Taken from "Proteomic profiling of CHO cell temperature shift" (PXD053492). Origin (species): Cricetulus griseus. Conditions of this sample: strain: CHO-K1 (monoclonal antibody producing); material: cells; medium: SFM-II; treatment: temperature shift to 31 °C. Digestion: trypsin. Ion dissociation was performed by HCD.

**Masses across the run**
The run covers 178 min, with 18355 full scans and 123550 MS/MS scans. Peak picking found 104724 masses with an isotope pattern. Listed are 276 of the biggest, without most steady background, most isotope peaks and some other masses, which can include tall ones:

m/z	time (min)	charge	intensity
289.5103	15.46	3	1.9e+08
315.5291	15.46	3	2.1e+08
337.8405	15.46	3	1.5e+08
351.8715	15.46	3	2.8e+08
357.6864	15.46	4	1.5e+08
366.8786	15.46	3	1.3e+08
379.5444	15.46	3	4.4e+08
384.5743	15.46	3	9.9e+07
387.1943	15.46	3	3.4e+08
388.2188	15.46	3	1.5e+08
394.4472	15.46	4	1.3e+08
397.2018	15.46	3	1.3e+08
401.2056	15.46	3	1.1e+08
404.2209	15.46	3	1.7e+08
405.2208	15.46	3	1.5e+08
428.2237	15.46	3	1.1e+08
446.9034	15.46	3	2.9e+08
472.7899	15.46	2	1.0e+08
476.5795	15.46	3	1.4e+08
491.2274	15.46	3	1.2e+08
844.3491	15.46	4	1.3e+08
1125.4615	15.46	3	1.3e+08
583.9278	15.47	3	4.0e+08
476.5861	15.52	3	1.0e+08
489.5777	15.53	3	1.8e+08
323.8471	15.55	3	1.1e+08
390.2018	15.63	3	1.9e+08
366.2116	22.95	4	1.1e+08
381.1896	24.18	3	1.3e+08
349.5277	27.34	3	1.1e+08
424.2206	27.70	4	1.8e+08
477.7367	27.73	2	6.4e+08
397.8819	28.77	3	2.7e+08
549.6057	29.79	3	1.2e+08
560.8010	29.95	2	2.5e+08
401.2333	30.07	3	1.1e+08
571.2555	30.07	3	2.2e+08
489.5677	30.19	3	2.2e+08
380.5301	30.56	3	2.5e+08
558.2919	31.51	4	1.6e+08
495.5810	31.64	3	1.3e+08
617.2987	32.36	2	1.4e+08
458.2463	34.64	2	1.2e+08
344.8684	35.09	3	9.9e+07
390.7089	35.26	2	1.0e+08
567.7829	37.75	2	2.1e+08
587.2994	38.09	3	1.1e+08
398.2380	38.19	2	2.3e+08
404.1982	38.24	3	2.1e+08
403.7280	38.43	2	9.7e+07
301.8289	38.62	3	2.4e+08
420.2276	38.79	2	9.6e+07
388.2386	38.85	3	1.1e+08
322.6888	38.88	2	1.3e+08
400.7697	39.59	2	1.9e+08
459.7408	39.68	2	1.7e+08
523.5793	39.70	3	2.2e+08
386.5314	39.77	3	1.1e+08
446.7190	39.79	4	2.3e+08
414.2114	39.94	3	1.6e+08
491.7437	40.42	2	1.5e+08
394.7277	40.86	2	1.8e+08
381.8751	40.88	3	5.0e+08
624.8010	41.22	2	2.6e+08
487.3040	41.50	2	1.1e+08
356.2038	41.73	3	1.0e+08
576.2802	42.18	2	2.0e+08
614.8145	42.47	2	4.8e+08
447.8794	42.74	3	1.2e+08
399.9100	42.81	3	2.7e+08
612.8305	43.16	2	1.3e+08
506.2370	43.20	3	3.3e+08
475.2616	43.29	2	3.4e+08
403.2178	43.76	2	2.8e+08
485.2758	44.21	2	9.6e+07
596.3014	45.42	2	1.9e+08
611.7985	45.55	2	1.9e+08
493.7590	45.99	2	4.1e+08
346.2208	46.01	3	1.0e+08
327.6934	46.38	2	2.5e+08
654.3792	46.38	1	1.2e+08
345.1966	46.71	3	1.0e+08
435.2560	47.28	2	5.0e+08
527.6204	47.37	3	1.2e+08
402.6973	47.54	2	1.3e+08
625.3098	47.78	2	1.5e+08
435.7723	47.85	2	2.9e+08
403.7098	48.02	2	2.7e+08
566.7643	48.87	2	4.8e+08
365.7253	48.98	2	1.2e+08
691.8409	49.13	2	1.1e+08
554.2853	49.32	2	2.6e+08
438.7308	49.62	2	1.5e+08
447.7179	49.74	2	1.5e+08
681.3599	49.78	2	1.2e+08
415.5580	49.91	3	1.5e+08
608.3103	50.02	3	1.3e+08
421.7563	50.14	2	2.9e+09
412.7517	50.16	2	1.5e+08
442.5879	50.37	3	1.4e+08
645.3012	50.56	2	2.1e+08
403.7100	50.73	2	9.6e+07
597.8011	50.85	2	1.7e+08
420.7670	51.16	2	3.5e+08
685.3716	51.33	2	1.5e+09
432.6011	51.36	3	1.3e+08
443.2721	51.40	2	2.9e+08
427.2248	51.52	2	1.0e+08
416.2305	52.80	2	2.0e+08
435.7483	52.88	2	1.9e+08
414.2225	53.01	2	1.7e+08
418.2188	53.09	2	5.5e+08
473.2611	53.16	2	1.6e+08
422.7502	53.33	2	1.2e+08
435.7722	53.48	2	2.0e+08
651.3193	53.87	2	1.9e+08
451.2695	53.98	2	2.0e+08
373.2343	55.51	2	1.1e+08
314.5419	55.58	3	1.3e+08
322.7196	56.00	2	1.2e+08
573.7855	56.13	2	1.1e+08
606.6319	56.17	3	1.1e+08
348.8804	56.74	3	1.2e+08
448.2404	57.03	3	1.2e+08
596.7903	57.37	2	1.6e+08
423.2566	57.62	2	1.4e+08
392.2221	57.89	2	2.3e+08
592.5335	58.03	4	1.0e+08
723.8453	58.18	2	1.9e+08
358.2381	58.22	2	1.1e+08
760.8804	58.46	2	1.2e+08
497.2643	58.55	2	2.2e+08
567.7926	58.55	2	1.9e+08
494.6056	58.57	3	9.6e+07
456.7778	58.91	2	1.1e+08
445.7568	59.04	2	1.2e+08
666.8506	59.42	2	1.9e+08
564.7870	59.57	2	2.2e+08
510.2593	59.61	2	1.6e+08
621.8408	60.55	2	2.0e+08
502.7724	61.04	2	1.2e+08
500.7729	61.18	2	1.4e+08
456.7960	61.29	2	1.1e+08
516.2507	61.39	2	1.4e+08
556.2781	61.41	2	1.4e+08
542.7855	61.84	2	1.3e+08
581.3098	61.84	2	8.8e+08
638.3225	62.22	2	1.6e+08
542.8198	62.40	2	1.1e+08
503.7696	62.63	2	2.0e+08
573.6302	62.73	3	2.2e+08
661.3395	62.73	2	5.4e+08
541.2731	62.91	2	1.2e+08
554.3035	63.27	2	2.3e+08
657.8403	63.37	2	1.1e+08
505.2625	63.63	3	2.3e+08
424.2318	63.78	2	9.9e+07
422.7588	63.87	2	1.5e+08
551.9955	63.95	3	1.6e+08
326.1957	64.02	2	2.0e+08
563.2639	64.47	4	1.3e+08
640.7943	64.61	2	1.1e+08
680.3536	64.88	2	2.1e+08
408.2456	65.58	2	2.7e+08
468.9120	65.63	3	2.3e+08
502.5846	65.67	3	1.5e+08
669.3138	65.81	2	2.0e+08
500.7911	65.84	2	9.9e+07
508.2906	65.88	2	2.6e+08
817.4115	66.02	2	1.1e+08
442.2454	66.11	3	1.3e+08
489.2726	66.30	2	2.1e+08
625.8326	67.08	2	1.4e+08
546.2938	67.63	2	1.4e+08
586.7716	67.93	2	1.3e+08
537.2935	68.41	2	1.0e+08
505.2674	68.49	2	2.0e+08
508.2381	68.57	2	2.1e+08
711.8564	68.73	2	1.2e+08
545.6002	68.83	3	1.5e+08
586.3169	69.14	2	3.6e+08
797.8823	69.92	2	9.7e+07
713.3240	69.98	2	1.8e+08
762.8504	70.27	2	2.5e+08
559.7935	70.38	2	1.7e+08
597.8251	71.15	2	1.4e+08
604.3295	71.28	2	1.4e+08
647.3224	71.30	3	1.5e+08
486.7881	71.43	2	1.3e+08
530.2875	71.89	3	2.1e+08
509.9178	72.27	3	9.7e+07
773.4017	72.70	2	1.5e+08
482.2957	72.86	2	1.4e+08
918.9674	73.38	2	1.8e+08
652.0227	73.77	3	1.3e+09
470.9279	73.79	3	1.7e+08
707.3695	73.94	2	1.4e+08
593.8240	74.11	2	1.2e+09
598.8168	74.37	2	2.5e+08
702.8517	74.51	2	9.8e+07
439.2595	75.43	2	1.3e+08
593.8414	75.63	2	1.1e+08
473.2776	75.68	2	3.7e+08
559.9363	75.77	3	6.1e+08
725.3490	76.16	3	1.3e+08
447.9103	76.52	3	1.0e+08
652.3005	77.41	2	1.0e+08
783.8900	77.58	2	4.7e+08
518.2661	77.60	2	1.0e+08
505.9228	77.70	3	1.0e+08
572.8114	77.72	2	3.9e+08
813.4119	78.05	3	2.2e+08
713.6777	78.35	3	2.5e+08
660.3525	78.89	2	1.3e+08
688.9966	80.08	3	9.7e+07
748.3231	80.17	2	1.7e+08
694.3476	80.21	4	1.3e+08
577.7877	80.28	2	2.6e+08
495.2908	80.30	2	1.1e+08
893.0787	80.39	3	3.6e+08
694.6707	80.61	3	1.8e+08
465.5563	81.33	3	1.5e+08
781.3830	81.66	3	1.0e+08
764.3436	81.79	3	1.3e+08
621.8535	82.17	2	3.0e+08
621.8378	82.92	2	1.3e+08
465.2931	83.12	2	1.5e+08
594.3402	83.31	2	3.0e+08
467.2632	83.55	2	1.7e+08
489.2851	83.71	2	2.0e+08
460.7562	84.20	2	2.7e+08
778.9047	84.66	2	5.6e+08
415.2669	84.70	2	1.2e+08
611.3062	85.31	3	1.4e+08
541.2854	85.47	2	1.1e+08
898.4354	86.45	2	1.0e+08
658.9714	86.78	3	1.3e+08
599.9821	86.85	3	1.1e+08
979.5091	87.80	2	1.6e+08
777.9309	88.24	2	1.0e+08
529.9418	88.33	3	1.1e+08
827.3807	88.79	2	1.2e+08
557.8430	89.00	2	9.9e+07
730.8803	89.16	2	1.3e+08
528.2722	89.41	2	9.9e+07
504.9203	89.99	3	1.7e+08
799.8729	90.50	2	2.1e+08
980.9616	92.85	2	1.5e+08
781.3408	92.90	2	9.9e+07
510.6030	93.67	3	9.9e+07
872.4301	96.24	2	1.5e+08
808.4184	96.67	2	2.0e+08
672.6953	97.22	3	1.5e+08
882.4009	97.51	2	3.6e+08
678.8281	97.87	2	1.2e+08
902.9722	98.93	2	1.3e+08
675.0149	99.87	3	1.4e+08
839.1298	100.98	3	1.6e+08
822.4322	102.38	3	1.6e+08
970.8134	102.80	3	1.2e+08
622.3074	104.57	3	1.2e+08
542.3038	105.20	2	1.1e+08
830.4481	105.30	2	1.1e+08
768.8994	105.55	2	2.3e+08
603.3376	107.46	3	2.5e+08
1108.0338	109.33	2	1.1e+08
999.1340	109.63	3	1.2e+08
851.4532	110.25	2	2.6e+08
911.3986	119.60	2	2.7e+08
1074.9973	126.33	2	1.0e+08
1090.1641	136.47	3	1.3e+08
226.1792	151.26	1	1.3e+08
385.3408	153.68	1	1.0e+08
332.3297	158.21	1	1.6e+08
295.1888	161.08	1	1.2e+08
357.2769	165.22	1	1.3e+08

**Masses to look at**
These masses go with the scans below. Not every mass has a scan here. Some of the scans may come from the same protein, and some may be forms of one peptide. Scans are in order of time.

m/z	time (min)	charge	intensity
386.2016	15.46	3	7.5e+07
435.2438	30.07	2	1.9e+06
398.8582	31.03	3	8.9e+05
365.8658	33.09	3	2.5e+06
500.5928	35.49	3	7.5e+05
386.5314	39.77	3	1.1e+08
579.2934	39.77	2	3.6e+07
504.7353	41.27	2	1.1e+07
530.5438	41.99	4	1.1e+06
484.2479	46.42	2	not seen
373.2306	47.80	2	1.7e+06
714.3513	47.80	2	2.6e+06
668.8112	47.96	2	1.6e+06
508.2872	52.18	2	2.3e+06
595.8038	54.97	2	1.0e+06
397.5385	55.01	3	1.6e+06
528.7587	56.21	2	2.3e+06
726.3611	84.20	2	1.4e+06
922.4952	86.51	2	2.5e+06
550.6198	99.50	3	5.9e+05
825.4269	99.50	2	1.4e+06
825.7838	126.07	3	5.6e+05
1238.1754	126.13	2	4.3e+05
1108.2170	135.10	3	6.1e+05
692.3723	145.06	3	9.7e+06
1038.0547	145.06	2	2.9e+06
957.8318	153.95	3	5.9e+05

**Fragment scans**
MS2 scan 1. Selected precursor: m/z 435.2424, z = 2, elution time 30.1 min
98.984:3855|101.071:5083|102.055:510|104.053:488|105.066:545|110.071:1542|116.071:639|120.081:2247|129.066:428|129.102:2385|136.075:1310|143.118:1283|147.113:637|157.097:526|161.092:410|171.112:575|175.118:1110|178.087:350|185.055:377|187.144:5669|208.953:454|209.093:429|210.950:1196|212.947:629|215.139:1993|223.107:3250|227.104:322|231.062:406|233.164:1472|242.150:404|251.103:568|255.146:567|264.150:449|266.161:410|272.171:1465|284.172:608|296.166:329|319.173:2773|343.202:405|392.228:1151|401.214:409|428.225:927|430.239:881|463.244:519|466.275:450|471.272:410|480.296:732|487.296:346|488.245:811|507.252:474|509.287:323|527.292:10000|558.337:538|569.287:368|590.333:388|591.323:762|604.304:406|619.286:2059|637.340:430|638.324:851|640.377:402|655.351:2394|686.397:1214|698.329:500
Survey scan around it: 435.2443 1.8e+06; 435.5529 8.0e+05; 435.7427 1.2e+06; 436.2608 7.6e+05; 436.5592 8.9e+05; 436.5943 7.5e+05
Labelled peaks: 175.118 y1, 272.171 y2, 430.239 y4, 264.150 y5(2+), 655.351 y6, 215.139 b2, 255.146 y2-17, 509.287 y5-18, 637.340 y6-18, 638.324 y6-17, 319.173 y6-18(2+), 187.144 a2, 101.071 Q immonium
Peptide candidates:
  TLQPSAPR: 0.99

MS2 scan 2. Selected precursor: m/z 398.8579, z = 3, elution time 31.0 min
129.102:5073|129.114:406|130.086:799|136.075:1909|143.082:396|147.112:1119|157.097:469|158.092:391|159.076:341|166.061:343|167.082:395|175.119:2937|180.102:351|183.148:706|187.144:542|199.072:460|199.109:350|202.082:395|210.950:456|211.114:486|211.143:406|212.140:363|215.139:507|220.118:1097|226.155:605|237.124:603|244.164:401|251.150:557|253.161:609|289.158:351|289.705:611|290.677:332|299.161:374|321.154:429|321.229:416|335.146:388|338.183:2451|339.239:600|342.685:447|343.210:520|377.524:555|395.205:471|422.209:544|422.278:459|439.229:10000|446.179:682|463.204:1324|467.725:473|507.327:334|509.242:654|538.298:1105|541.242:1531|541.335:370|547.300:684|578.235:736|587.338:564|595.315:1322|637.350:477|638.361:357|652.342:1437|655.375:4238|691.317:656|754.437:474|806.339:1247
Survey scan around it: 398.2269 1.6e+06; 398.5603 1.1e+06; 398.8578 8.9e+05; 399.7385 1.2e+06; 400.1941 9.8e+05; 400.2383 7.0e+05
Labelled peaks: 175.119 y1, 335.146 y2, 463.204 y3, 578.235 y4, 691.317 y5, 806.339 y6, 467.725 y7(2+), 541.242 y8(2+), 158.092 y1-17, 446.179 y3-17, 509.242 y8-64(2+), 377.524 precursor-64(3+), 129.114 R immonium
Peptide candidates:
  IM[+15.9949]KDLDQC[+57.0215]R: 0.99

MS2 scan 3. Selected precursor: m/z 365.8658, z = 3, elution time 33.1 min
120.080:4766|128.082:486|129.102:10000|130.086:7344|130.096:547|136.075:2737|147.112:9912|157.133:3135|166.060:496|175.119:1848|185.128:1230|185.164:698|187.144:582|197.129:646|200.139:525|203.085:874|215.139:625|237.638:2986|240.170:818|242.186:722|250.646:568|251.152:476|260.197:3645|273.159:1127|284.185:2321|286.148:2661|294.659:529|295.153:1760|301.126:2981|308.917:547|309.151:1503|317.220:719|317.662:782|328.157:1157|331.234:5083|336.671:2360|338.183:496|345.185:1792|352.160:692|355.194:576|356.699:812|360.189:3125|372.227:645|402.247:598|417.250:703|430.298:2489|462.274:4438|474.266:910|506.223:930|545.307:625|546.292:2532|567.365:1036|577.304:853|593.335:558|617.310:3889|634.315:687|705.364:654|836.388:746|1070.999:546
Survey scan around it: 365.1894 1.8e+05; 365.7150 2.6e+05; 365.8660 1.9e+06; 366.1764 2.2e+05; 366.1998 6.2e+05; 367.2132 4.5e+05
Labelled peaks: 147.112 y1, 260.197 y2, 331.234 y3, 462.274 y4, 577.304 y5, 129.102 b2(2+), 372.227 b3, 634.315 b5, 317.662 b5(2+), 836.388 b7, 130.086 y1-17, 242.186 y2-18, 240.170 b2-17, 355.194 b3-17, 309.151 b5-17(2+), 360.189 precursor-17(3+), 157.133 int AL-28, 185.128 int AL, 203.085 int MA, 506.223 int KDFD, 120.080 F immonium
Peptide candidates:
  KKDFDMALK: 0.99

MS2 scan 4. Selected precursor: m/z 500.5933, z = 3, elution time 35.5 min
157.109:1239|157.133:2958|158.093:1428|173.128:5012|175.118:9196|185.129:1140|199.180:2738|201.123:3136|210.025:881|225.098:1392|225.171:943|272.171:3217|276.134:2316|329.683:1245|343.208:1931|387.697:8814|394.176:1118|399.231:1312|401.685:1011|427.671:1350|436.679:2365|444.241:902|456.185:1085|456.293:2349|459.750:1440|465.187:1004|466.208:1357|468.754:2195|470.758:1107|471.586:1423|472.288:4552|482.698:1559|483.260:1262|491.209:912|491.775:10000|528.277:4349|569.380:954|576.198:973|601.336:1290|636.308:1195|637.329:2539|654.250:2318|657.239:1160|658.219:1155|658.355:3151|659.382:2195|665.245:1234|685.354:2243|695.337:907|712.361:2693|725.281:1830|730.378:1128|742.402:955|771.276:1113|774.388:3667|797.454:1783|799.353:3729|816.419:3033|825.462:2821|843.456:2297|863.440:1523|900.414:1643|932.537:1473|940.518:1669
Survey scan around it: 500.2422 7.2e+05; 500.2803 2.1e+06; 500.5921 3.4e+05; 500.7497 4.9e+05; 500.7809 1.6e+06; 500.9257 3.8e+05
Labelled peaks: 175.118 y1, 456.293 y4, 569.380 y5, 932.537 y8, 471.586 y14(3+), 401.685 b9(2+), 466.208 b10(2+), 157.109 y1-18, 158.093 y1-17
Peptide candidates:
  SGAGSHAPHELPAIR: 0.90
Another precursor seems to contribute: RLEEPSLR, charge 2, m/z 500.28; its peaks: 472.288 y4, 528.277 b4, 601.336 y5, 712.361 b6, 730.378 y6, 843.456 y7

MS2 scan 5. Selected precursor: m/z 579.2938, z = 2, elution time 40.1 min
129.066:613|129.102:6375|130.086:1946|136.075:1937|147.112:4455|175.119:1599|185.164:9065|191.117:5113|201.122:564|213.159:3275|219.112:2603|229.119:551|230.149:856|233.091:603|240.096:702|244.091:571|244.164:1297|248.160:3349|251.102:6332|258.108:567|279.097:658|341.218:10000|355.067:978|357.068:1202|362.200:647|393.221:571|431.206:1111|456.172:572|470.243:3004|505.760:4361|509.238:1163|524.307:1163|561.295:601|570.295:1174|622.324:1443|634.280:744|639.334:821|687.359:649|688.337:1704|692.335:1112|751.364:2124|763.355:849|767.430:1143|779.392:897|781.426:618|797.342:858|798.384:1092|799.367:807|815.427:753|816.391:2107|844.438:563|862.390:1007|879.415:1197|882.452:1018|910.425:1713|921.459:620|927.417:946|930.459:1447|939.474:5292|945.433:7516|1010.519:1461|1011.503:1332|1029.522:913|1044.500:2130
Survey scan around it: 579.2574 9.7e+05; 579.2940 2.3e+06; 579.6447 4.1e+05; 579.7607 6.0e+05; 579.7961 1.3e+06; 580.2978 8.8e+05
Labelled peaks: 147.112 y1, 248.160 y2, 524.307 y4, 639.334 y5, 767.430 y6, 882.452 y7, 939.474 y8, 470.243 y8(2+), 1010.519 y9, 505.760 y9(2+), 219.112 b2, 634.280 b6, 797.342 b7, 910.425 b8, 129.102 y1-18, 130.086 y1-17, 230.149 y2-18, 921.459 y8-18, 191.117 a2, 570.295 precursor-18(2+), 244.091 int AGD, 136.075 Y immonium
Peptide candidates:
  FAGDKDYLTK: 0.99
Another precursor seems to contribute: DYQELM[+15.9949]NTK, charge 2, m/z 579.26; its peaks: 279.097 b2, 362.200 y3, 509.238 y4, 622.324 y5, 751.364 y6

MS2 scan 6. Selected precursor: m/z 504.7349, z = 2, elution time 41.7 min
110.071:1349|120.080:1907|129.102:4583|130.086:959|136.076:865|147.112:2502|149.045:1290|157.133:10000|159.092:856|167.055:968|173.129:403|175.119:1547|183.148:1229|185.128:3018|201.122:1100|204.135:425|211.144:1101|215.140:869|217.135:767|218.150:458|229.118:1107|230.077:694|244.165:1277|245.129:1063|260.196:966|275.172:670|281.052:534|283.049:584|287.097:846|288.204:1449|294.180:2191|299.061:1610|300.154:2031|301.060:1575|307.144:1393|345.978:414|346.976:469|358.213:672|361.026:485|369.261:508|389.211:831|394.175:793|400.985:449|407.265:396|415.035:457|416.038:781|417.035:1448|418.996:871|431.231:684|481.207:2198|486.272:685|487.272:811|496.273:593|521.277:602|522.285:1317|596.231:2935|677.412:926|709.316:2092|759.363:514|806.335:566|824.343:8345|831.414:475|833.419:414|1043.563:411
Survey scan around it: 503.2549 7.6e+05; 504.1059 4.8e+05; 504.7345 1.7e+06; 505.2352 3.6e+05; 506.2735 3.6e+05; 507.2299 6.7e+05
Labelled peaks: 147.112 y1, 307.144 y2, 394.175 y3, 481.207 y4, 596.231 y5, 709.316 y6, 824.343 y7, 185.128 b2, 300.154 b3, 129.102 y1-18, 130.086 y1-17, 806.335 y7-18, 157.133 a2, 201.122 int LD-28, 229.118 int LD
Peptide candidates:
  ALDLDSSC[+57.0215]K: 0.99

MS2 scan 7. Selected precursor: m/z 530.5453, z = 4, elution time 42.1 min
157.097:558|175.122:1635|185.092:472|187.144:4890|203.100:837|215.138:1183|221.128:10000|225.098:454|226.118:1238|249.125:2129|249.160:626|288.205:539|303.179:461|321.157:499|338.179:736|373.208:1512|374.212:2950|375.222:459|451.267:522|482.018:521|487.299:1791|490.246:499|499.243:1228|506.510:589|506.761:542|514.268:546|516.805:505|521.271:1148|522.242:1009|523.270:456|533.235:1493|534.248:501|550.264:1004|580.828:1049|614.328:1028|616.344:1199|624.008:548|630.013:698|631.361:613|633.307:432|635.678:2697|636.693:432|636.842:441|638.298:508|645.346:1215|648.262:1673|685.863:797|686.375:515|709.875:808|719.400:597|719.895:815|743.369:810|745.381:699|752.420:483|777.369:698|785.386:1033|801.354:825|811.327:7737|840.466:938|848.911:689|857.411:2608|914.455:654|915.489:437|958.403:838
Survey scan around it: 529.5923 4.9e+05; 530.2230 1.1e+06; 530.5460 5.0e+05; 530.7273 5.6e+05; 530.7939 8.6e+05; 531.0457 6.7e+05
Labelled peaks: 175.122 y1, 303.179 y2, 374.212 y3, 487.299 y4, 616.344 y5, 745.381 y6, 719.400 y12(2+), 840.466 y14(2+), 635.678 y16(3+), 215.138 b2, 516.805 b9(2+), 752.420 b13(2+), 187.144 a2, 719.895 y12(2+) M+1
Peptide candidates:
  TLPQNKPRPLTQEEIAQR: 0.99

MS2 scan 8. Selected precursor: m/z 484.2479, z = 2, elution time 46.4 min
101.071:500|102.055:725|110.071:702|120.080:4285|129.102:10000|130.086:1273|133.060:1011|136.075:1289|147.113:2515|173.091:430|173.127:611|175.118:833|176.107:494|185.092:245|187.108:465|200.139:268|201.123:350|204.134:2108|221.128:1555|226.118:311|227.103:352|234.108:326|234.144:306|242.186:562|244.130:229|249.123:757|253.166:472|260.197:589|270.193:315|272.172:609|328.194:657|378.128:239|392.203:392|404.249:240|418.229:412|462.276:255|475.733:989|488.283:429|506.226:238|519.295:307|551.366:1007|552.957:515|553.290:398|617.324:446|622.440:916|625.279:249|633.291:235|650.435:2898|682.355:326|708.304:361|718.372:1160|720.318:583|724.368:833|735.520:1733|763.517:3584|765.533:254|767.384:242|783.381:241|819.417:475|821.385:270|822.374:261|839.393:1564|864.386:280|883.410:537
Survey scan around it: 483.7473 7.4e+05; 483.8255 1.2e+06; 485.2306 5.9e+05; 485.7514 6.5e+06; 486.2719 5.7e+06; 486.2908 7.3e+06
Against scan 3, the neutral mass is about 128.09 Da lighter. The peaks in common include scan 3's y1, y2 and y4. Shifted by that mass: that scan's b3 to 244.130 (b2 here), b5 to 506.226 (b4 here), b7 to 708.304 (b6 here).
Labelled peaks: 147.113 y1, 260.197 y2, 462.276 y4, 724.368 y6, 839.393 y7, 244.130 b2, 506.226 b4, 708.304 b6, 821.385 b7, 129.102 y1-18, 130.086 y1-17, 242.186 y2-18, 822.374 y7-17, 226.118 b2-18, 227.103 b2-17, 475.733 precursor-17(2+), 378.128 int DFD, 120.080 F immonium
Peptide candidates:
  KDFDMALK: 0.99

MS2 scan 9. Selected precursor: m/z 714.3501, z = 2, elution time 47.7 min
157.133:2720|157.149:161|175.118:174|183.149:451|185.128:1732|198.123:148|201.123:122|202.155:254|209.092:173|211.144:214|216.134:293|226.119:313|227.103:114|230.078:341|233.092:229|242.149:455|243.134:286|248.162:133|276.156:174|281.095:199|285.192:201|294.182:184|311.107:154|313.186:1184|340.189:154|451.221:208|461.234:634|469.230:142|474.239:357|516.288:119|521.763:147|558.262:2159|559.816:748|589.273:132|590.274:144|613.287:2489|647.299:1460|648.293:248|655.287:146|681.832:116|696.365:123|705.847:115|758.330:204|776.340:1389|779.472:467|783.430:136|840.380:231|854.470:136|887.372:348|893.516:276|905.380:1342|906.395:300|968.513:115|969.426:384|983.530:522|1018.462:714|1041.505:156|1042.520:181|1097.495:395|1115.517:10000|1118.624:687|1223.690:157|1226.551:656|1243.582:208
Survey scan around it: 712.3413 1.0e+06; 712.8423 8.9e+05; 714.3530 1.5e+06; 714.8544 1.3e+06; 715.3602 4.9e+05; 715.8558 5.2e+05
Labelled peaks: 276.156 y2, 461.234 y4, 590.274 y5, 647.299 y6, 776.340 y7, 905.380 y8, 1018.462 y9, 1115.517 y10, 558.262 y10(2+), 1243.582 y11, 185.128 b2, 313.186 b3, 758.330 y7-18, 887.372 y8-18, 1226.551 y11-17, 613.287 y11-18(2+), 157.133 a2, 285.192 a3, 705.847 precursor-17(2+), 183.149 int PL-28, 198.123 int QP-28, 211.144 int PL, 226.119 int QP, 242.149 int LQ, 243.134 int LE, 469.230 int PLEE
Peptide candidates:
  ALQPLEEGEGQEK: 0.99

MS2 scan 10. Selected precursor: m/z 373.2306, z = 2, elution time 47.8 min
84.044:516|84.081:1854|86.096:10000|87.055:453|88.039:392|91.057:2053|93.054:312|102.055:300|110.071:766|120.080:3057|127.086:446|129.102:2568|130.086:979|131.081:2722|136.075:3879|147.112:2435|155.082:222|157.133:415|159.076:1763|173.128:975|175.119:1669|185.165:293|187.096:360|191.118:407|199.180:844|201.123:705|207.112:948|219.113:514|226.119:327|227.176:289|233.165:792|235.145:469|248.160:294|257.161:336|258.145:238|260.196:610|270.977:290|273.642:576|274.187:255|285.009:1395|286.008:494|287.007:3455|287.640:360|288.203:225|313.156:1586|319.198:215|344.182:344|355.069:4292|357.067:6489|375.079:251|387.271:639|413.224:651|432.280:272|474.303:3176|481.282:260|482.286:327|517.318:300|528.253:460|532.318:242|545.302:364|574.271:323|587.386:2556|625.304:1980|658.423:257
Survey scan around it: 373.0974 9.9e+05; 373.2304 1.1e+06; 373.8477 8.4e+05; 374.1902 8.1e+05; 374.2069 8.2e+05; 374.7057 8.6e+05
Labelled peaks: 175.119 y1, 274.187 y2, 387.271 y3, 474.303 y4, 587.386 y5, 658.423 y6, 159.076 b2, 257.161 y2-17, 131.081 a2, 86.096 L/I immonium
Peptide candidates:
  SALSIVR: 0.99

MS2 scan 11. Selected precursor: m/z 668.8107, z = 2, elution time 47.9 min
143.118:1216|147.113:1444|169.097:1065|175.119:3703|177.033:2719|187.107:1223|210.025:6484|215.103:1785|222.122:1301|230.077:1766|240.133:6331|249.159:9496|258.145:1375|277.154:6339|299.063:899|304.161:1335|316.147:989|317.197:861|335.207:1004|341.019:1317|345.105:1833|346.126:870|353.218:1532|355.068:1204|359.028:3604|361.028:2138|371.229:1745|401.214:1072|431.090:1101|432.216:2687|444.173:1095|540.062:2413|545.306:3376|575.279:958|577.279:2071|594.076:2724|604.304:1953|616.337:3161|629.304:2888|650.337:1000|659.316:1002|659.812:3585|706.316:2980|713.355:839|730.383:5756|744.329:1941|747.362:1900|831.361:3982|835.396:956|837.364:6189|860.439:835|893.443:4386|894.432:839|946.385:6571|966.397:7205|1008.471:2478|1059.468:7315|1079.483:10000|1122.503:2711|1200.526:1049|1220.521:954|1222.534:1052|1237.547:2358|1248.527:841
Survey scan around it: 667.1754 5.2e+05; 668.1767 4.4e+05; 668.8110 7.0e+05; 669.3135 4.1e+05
Labelled peaks: 175.119 y1, 304.161 y2, 432.216 y3, 545.306 y4, 616.337 y5, 730.383 y6, 893.443 y7, 1008.471 y8, 1122.503 y9, 1237.547 y10, 215.103 b2, 444.173 b4, 713.355 y6-17, 1220.521 y10-17, 187.107 a2, 659.812 precursor-18(2+), 345.105 int DND
Peptide candidates:
  VDNDYNALQER: 0.99

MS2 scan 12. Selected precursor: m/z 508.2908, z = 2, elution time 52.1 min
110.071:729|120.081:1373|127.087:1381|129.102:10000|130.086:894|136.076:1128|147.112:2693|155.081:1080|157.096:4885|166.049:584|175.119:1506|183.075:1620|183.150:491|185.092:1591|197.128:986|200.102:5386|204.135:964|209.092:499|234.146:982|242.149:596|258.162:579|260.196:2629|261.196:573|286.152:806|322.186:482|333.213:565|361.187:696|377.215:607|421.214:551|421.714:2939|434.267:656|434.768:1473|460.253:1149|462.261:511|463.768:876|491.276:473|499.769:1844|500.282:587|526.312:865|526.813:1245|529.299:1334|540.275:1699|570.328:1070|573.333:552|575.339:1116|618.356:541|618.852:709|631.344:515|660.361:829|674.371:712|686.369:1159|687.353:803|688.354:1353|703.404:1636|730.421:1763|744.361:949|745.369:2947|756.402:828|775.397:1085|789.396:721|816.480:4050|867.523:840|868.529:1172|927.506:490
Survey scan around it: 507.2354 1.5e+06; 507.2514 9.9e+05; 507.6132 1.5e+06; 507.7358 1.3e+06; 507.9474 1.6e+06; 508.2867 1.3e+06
Labelled peaks: 147.112 y1, 234.146 y2, 333.213 y3, 462.261 y4, 575.339 y5, 703.404 y6, 816.480 y7, 200.102 b2, 129.102 y1-18, 130.086 y1-17, 686.369 y6-17, 927.506 y8-17, 463.768 y8-18(2+), 183.075 b2-17
Peptide candidates:
  AQLQLEVSK: 0.99

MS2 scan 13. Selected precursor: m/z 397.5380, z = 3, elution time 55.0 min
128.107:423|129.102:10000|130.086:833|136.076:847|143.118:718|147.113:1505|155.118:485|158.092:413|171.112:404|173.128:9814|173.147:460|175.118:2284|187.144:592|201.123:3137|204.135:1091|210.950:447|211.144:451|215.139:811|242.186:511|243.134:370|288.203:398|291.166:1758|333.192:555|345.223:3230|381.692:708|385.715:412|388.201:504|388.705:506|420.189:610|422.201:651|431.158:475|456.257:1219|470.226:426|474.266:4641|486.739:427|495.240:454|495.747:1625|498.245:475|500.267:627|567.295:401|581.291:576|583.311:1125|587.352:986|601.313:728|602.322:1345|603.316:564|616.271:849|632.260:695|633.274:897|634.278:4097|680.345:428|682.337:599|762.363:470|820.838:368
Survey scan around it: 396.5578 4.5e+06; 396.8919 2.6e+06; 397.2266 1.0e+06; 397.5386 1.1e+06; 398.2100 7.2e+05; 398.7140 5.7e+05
Labelled peaks: 147.113 y1, 204.135 y2, 422.201 y3, 634.278 y5, 381.692 y6(2+), 495.747 y8(2+), 201.123 b2, 129.102 y1-18, 130.086 y1-17, 616.271 y5-18, 486.739 y8-18(2+), 173.128 a2, 431.158 int PDW[+31.9898]
Peptide candidates:
  TVDLKPDW[+31.9898]GK: 0.90

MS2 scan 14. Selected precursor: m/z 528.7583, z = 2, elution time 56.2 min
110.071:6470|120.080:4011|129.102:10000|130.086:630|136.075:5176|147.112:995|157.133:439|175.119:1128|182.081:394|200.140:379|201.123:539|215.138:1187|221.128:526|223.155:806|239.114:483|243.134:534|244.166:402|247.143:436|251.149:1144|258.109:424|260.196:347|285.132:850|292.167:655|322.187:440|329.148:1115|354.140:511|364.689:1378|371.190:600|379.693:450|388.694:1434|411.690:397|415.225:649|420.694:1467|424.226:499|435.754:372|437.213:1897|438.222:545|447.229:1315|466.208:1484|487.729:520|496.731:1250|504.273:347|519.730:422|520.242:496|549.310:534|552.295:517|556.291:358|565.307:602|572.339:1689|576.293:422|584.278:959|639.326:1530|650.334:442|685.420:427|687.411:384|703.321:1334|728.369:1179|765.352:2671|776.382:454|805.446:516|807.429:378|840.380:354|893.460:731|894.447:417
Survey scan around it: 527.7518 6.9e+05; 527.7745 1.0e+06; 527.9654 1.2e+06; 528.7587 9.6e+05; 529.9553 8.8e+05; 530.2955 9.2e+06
Labelled peaks: 182.081 y1, 329.148 y2, 466.208 y3, 650.334 y5, 765.352 y6, 893.460 y7, 447.229 y7(2+), 292.167 b2, 728.369 b6, 364.689 b6(2+), 438.222 b7(2+), 520.242 precursor-17(2+), 322.187 int AIH, 437.213 int DAIH, 110.071 H immonium, 120.080 F immonium, 136.075 Y immonium
Peptide candidates:
  YKDAIHFY: 0.98

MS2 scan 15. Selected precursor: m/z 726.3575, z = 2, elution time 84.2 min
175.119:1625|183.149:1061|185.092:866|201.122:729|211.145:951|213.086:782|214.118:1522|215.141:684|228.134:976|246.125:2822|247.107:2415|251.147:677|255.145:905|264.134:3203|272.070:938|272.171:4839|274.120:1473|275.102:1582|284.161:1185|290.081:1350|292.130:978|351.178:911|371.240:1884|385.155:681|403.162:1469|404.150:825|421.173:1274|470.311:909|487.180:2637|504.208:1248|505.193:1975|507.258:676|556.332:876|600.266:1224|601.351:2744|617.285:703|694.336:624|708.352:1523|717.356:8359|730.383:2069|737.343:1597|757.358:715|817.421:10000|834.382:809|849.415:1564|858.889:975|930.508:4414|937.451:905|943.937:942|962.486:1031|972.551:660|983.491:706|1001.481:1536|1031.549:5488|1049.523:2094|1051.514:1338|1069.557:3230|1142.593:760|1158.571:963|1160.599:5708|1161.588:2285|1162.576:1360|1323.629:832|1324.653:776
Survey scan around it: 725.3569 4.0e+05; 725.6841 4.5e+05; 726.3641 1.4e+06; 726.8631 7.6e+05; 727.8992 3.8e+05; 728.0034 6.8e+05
Labelled peaks: 175.119 y1, 272.171 y2, 371.240 y3, 470.311 y4, 601.351 y5, 730.383 y6, 817.421 y7, 930.508 y8, 1031.549 y9, 1160.599 y10, 292.130 b2, 421.173 b3, 255.145 y2-17, 1142.593 y10-18, 274.120 b2-18, 275.102 b2-17, 403.162 b3-18, 404.150 b3-17, 504.208 b4-18, 505.193 b4-17, 617.285 b5-18, 264.134 a2, 717.356 precursor-18(2+), 201.122 int LS, 215.141 int TL
Peptide candidates:
  QYETLSEMVVPR: 0.99

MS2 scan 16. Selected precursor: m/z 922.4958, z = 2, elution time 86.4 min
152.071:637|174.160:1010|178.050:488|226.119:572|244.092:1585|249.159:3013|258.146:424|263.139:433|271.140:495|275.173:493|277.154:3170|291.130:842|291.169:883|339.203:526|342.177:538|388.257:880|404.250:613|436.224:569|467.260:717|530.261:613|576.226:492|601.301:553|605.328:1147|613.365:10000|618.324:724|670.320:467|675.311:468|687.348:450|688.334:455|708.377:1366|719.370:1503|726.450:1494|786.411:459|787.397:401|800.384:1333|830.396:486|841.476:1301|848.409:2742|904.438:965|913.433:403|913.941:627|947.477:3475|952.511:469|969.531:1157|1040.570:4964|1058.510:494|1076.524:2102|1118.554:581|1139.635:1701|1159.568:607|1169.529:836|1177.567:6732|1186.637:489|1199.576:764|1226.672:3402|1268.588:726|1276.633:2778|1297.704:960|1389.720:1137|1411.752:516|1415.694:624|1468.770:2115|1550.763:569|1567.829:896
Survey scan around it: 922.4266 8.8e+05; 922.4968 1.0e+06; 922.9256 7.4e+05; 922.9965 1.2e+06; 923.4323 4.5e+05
Labelled peaks: 275.173 y2, 388.257 y3, 613.365 y5, 726.450 y6, 841.476 y7, 969.531 y8, 1040.570 y9, 1139.635 y10, 1226.672 y11, 1297.704 y12, 1411.752 y13, 1468.770 y14, 1567.829 y15, 277.154 b2, 618.324 b6, 1118.554 b11, 258.146 y2-17, 952.511 y8-17, 605.328 y11-17(2+), 530.261 b5-17, 601.301 b6-17, 687.348 b7-18, 688.334 b7-17, 786.411 b8-18, 787.397 b8-17, 249.159 a2, 226.119 int PQ, 244.092 int QD, 263.139 int YV, 271.140 int VGN, 339.203 int IPQ, 342.177 int VGNA, 467.260 int PQLQ
Peptide candidates:
  IYVGNASVAQDIPQLQK: 0.99

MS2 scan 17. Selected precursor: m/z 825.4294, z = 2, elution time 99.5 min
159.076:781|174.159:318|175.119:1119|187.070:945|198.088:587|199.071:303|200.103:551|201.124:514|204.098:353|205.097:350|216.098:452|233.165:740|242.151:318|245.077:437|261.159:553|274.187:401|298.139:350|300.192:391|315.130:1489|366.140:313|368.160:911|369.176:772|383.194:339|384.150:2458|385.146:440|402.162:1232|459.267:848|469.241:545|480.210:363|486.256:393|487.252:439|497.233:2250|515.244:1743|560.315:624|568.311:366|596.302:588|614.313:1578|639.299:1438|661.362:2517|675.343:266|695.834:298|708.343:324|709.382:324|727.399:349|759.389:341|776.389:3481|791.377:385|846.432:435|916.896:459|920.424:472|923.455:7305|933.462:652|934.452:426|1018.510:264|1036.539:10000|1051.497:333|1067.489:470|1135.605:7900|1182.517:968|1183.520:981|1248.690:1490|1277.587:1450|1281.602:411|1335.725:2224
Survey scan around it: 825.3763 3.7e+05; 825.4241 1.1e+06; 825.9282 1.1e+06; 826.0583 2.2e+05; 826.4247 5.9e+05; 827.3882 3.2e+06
Labelled peaks: 175.119 y1, 274.187 y2, 459.267 y4, 560.315 y5, 661.362 y6, 776.389 y7, 923.455 y8, 1036.539 y9, 1135.605 y10, 568.311 y10(2+), 1248.690 y11, 1335.725 y12, 187.070 b2, 315.130 b3, 402.162 b4, 515.244 b5, 614.313 b6, 727.399 b7, 384.150 b4-18, 497.233 b5-18, 596.302 b6-18, 709.382 b7-18, 159.076 a2, 487.252 a5, 198.088 int QS-18, 200.103 int AQ, 201.124 int SL, 216.098 int QS, 233.165 int LF-28, 261.159 int LF, 300.192 int SLV
Peptide candidates:
  DAQSLVLFDTTGQVR: 0.99
Another precursor seems to contribute: FGYVDFESAEDLEK, charge 2, m/z 824.88; its peaks: 205.097 b2, 368.160 b3, 791.377 y7, 920.424 y8, 1067.489 y9, 1182.517 y10

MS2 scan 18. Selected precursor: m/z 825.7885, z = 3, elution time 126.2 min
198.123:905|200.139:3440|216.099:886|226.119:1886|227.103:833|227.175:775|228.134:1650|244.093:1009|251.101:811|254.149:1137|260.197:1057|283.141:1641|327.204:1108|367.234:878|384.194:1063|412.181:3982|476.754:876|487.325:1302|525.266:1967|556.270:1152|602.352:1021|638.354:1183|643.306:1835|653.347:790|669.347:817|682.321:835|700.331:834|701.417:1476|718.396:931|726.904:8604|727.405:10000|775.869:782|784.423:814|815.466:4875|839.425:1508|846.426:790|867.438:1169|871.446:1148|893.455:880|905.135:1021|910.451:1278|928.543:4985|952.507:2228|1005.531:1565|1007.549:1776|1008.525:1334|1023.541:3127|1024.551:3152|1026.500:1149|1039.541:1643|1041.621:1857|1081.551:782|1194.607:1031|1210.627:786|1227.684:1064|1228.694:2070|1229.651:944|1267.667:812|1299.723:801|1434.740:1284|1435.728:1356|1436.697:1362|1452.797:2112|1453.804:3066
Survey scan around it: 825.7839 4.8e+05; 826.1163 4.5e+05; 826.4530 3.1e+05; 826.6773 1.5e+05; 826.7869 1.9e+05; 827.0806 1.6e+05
Labelled peaks: 260.197 y2, 487.325 y4, 602.352 y5, 701.417 y6, 815.466 y7, 928.543 y8, 1041.621 y9, 1227.684 y11, 1452.797 y14, 726.904 y14(2+), 643.306 b7, 700.331 b8, 910.451 b10, 1023.541 b11, 1434.740 b16, 718.396 y14-17(2+), 682.321 b8-18, 1005.531 b11-18, 226.119 int PGA, 254.149 int VGP, 283.141 int PGAG, 327.204 int INV, 367.234 int VGPL, 412.181 int PGAGE, 525.266 int PGAGEI, 727.405 y14(2+) M+1, 1024.551 b11 M+1, 1453.804 y14 M+1
Peptide candidates:
  GTEGAQVGPLIPGAGEIINVDNIIK: 0.99

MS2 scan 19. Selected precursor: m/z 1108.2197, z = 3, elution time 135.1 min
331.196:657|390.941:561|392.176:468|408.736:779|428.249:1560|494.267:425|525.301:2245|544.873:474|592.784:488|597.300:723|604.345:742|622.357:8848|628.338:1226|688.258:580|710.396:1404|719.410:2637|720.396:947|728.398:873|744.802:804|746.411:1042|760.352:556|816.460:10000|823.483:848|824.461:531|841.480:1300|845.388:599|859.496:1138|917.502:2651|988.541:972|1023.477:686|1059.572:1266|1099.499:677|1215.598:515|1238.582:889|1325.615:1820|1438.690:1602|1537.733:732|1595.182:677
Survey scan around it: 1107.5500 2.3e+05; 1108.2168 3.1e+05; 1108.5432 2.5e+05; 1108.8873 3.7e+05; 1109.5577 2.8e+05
Labelled peaks: 331.196 y3, 428.249 y4, 525.301 y5, 622.357 y6, 719.410 y7, 816.460 y8, 408.736 y8(2+), 917.502 y9, 988.541 y10, 1059.572 y11, 746.411 b7, 859.496 b8, 604.345 y6-18, 728.398 b7-18, 841.480 b8-18
Peptide candidates:
  IMTTLSVLLGVDLGSMDEEEEAATPPPPPPSK with an M+1 precursor: 0.90

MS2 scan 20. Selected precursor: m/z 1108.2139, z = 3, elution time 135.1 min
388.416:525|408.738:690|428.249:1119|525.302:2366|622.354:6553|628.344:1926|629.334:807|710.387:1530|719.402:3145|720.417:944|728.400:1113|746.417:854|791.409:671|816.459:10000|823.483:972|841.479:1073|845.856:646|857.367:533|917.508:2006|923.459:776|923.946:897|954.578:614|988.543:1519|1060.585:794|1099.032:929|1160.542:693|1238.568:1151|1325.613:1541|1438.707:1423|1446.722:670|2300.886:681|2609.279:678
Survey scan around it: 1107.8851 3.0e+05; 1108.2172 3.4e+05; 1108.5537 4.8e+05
Labelled peaks: 428.249 y4, 525.302 y5, 622.354 y6, 719.402 y7, 816.459 y8, 917.508 y9, 988.543 y10, 746.417 b7, 629.334 b6-18, 728.400 b7-18, 841.479 b8-18
Peptide candidates:
  IMTTLSVLLGVDLGSMDEEEEAATPPPPPPSK with an M+1 precursor: 0.90

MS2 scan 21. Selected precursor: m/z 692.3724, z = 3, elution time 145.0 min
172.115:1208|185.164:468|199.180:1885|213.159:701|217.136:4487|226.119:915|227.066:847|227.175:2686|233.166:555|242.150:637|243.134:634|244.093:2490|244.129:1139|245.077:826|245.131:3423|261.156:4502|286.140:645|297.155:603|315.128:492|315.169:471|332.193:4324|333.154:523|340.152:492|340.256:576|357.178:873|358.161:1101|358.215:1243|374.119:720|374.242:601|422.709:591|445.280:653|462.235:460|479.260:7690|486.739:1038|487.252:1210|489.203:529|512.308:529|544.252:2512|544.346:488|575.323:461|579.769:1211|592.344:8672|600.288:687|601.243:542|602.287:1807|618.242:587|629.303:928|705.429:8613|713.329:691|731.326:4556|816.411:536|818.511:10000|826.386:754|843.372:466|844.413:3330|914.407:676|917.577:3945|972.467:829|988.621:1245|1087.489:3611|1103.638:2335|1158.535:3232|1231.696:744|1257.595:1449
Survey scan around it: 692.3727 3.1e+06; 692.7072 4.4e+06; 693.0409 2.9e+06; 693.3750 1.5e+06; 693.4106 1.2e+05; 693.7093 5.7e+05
Labelled peaks: 261.156 y2, 332.193 y3, 479.260 y4, 592.344 y5, 705.429 y6, 818.511 y7, 917.577 y8, 988.621 y9, 1103.638 y10, 1231.696 y11, 245.131 b2, 358.215 b3, 487.252 b4, 602.287 b5, 731.326 b6, 844.413 b7, 972.467 b8, 1087.489 b9, 1158.535 b10, 1257.595 b11, 244.129 y2-17, 315.169 y3-17, 462.235 y4-17, 575.323 y5-17, 826.386 b7-18, 217.136 a2, 816.411 a7, 185.164 int VL-28, 199.180 int LL-28, 213.159 int VL, 227.066 int ED-18, 227.175 int LL, 242.150 int LQ, 243.134 int LE, 244.093 int QD, 245.077 int ED, 286.140 int DAV, 315.128 int QDA, 333.154 int FAN, 340.152 int LED-18, 340.256 int LLL, 357.178 int LQD, 358.161 int LED, 374.119 int EDE, 374.242 int LLF, 445.280 int LLFA
Peptide candidates:
  MLLEDELQDAVLLLFANK: 0.99

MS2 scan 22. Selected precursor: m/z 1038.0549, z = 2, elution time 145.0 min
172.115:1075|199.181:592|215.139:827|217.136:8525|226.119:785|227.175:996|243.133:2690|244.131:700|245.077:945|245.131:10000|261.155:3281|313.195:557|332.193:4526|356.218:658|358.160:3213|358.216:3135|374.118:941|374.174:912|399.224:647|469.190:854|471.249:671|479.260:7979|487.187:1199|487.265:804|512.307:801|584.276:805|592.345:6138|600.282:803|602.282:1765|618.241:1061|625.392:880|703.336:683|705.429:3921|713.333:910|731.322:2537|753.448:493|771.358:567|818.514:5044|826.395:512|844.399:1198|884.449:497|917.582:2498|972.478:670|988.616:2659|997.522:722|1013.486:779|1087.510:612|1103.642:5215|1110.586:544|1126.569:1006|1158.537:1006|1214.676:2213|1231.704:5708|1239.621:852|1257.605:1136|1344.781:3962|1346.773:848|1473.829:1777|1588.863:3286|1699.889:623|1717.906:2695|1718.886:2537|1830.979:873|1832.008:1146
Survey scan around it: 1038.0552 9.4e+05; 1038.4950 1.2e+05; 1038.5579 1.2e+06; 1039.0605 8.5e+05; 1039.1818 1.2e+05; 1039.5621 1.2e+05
The same neutral mass as scan 21, in a different charge state and at about the same time. Recurring here: scan 21's y4, y5, y6, y7, y8, y9, y10 and y11.
Labelled peaks: 261.155 y2, 332.193 y3, 479.260 y4, 592.345 y5, 705.429 y6, 818.514 y7, 917.582 y8, 988.616 y9, 1103.642 y10, 1231.704 y11, 1344.781 y12, 1473.829 y13, 1588.863 y14, 1717.906 y15, 1830.979 y16, 245.131 b2, 358.216 b3, 487.265 b4, 602.282 b5, 731.322 b6, 844.399 b7, 972.478 b8, 1087.510 b9, 1158.537 b10, 1257.605 b11, 244.131 y2-17, 1214.676 y11-17, 1699.889 y15-18, 584.276 b5-18, 826.395 b7-18, 217.136 a2, 703.336 a6, 199.181 int LL-28, 215.139 int LE-28, 227.175 int LL, 243.133 int LE, 245.077 int ED, 356.218 int LLE, 358.160 int LED, 374.118 int EDE, 399.224 int DAVL
Peptide candidates:
  MLLEDELQDAVLLLFANK: 0.99

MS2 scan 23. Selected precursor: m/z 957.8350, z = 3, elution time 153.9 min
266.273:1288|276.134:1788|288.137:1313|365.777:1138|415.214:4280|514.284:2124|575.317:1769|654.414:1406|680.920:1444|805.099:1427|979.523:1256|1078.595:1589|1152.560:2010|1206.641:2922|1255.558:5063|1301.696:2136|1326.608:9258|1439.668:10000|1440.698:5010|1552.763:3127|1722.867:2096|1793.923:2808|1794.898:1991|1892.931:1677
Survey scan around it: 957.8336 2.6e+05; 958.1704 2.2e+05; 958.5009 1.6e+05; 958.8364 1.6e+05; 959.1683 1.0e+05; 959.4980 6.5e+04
Labelled peaks: 415.214 y3, 514.284 y4, 1152.560 y9, 1255.558 y10, 1326.608 y11, 1439.668 y12, 1552.763 y13, 1722.867 y15, 1793.923 y16, 979.523 b9, 1078.595 b10, 1206.641 b12, 276.134 int FQ, 288.137 int IAC
Peptide candidates:
  VGFQSFLSLVAGLIIACNDYFVVHMK: 0.90

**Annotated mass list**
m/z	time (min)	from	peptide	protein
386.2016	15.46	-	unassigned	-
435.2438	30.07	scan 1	TLQPSAPR	Major vault protein (A0A061IB55)
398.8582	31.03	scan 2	IM[+15.9949]KDLDQC[+57.0215]R	Protein S100-A10 (A0A061IKI0)
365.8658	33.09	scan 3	KKDFDMALK	STIP1
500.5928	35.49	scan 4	SGAGSHAPHELPAIR	Protein NNX3 (A0A8C2MPK4)
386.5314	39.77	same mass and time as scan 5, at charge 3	FAGDKDYLTK	Protein S100-A10 (A0A061IKI0)
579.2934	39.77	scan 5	FAGDKDYLTK	Protein S100-A10 (A0A061IKI0)
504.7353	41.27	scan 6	ALDLDSSC[+57.0215]K	a variant or close relative of STIP1
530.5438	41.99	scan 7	TLPQNKPRPLTQEEIAQR	Efl1
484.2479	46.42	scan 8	KDFDMALK	STIP1
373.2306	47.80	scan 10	SALSIVR	Dusp3
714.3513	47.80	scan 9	ALQPLEEGEGQEK	Major vault protein (A0A061IB55)
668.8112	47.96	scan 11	VDNDYNALQER	Protein NNX3 (A0A8C2MPK4)
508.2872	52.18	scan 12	AQLQLEVSK	Major vault protein (A0A061IB55)
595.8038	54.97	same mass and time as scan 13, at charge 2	TVDLKPDW[+31.9898]GK	STIP1
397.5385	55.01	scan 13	TVDLKPDW[+31.9898]GK	STIP1
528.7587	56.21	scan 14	YKDAIHFY	STIP1
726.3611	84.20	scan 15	QYETLSEMVVPR	Atp6v1c1
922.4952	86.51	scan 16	IYVGNASVAQDIPQLQK	Dusp3
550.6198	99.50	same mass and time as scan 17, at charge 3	DAQSLVLFDTTGQVR	Major vault protein (A0A061IB55)
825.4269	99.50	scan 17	DAQSLVLFDTTGQVR	Major vault protein (A0A061IB55)
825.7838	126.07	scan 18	GTEGAQVGPLIPGAGEIINVDNIIK	Abcd3
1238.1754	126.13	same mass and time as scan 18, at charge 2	GTEGAQVGPLIPGAGEIINVDNIIK	Abcd3
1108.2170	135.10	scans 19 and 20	IMTTLSVLLGVDLGSMDEEEEAATPPPPPPSK with an M+1 precursor	STIP1
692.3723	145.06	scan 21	MLLEDELQDAVLLLFANK	Arf4
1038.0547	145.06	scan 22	MLLEDELQDAVLLLFANK	Arf4
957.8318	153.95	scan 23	VGFQSFLSLVAGLIIACNDYFVVHMK	Protein S100-A10 (A0A061IKI0)

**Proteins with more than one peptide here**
- Scans 1, 9, 12 and 17: 4 peptides of Major vault protein (H671_3g9035, A0A061IB55). These scans cover residues 84-98, 352-364, 461-468 and 791-799 of its 877 residues.
- Scans 2, 5 and 23: 3 peptides of Protein S100-A10 (H671_1g3382, A0A061IKI0). These scans cover residues 71-80, 107-115 and 119-144 of its 187 residues.
- Scans 3, 6, 8, 13, 14, 19 and 20: 6 peptides of Stress-induced-phosphoprotein 1 (STIP1, O54981) or of its close relatives.
- Scans 4 and 11: 2 peptides of Protein NNX3 (A0A8C2MPK4). These scans cover residues 53-63 and 376-390 of its 536 residues.
- Scans 10 and 16: 2 peptides of Dual specificity protein phosphatase (Dusp3, A0A8C2M4X6). These scans cover residues 62-78 and 174-180 of its 210 residues.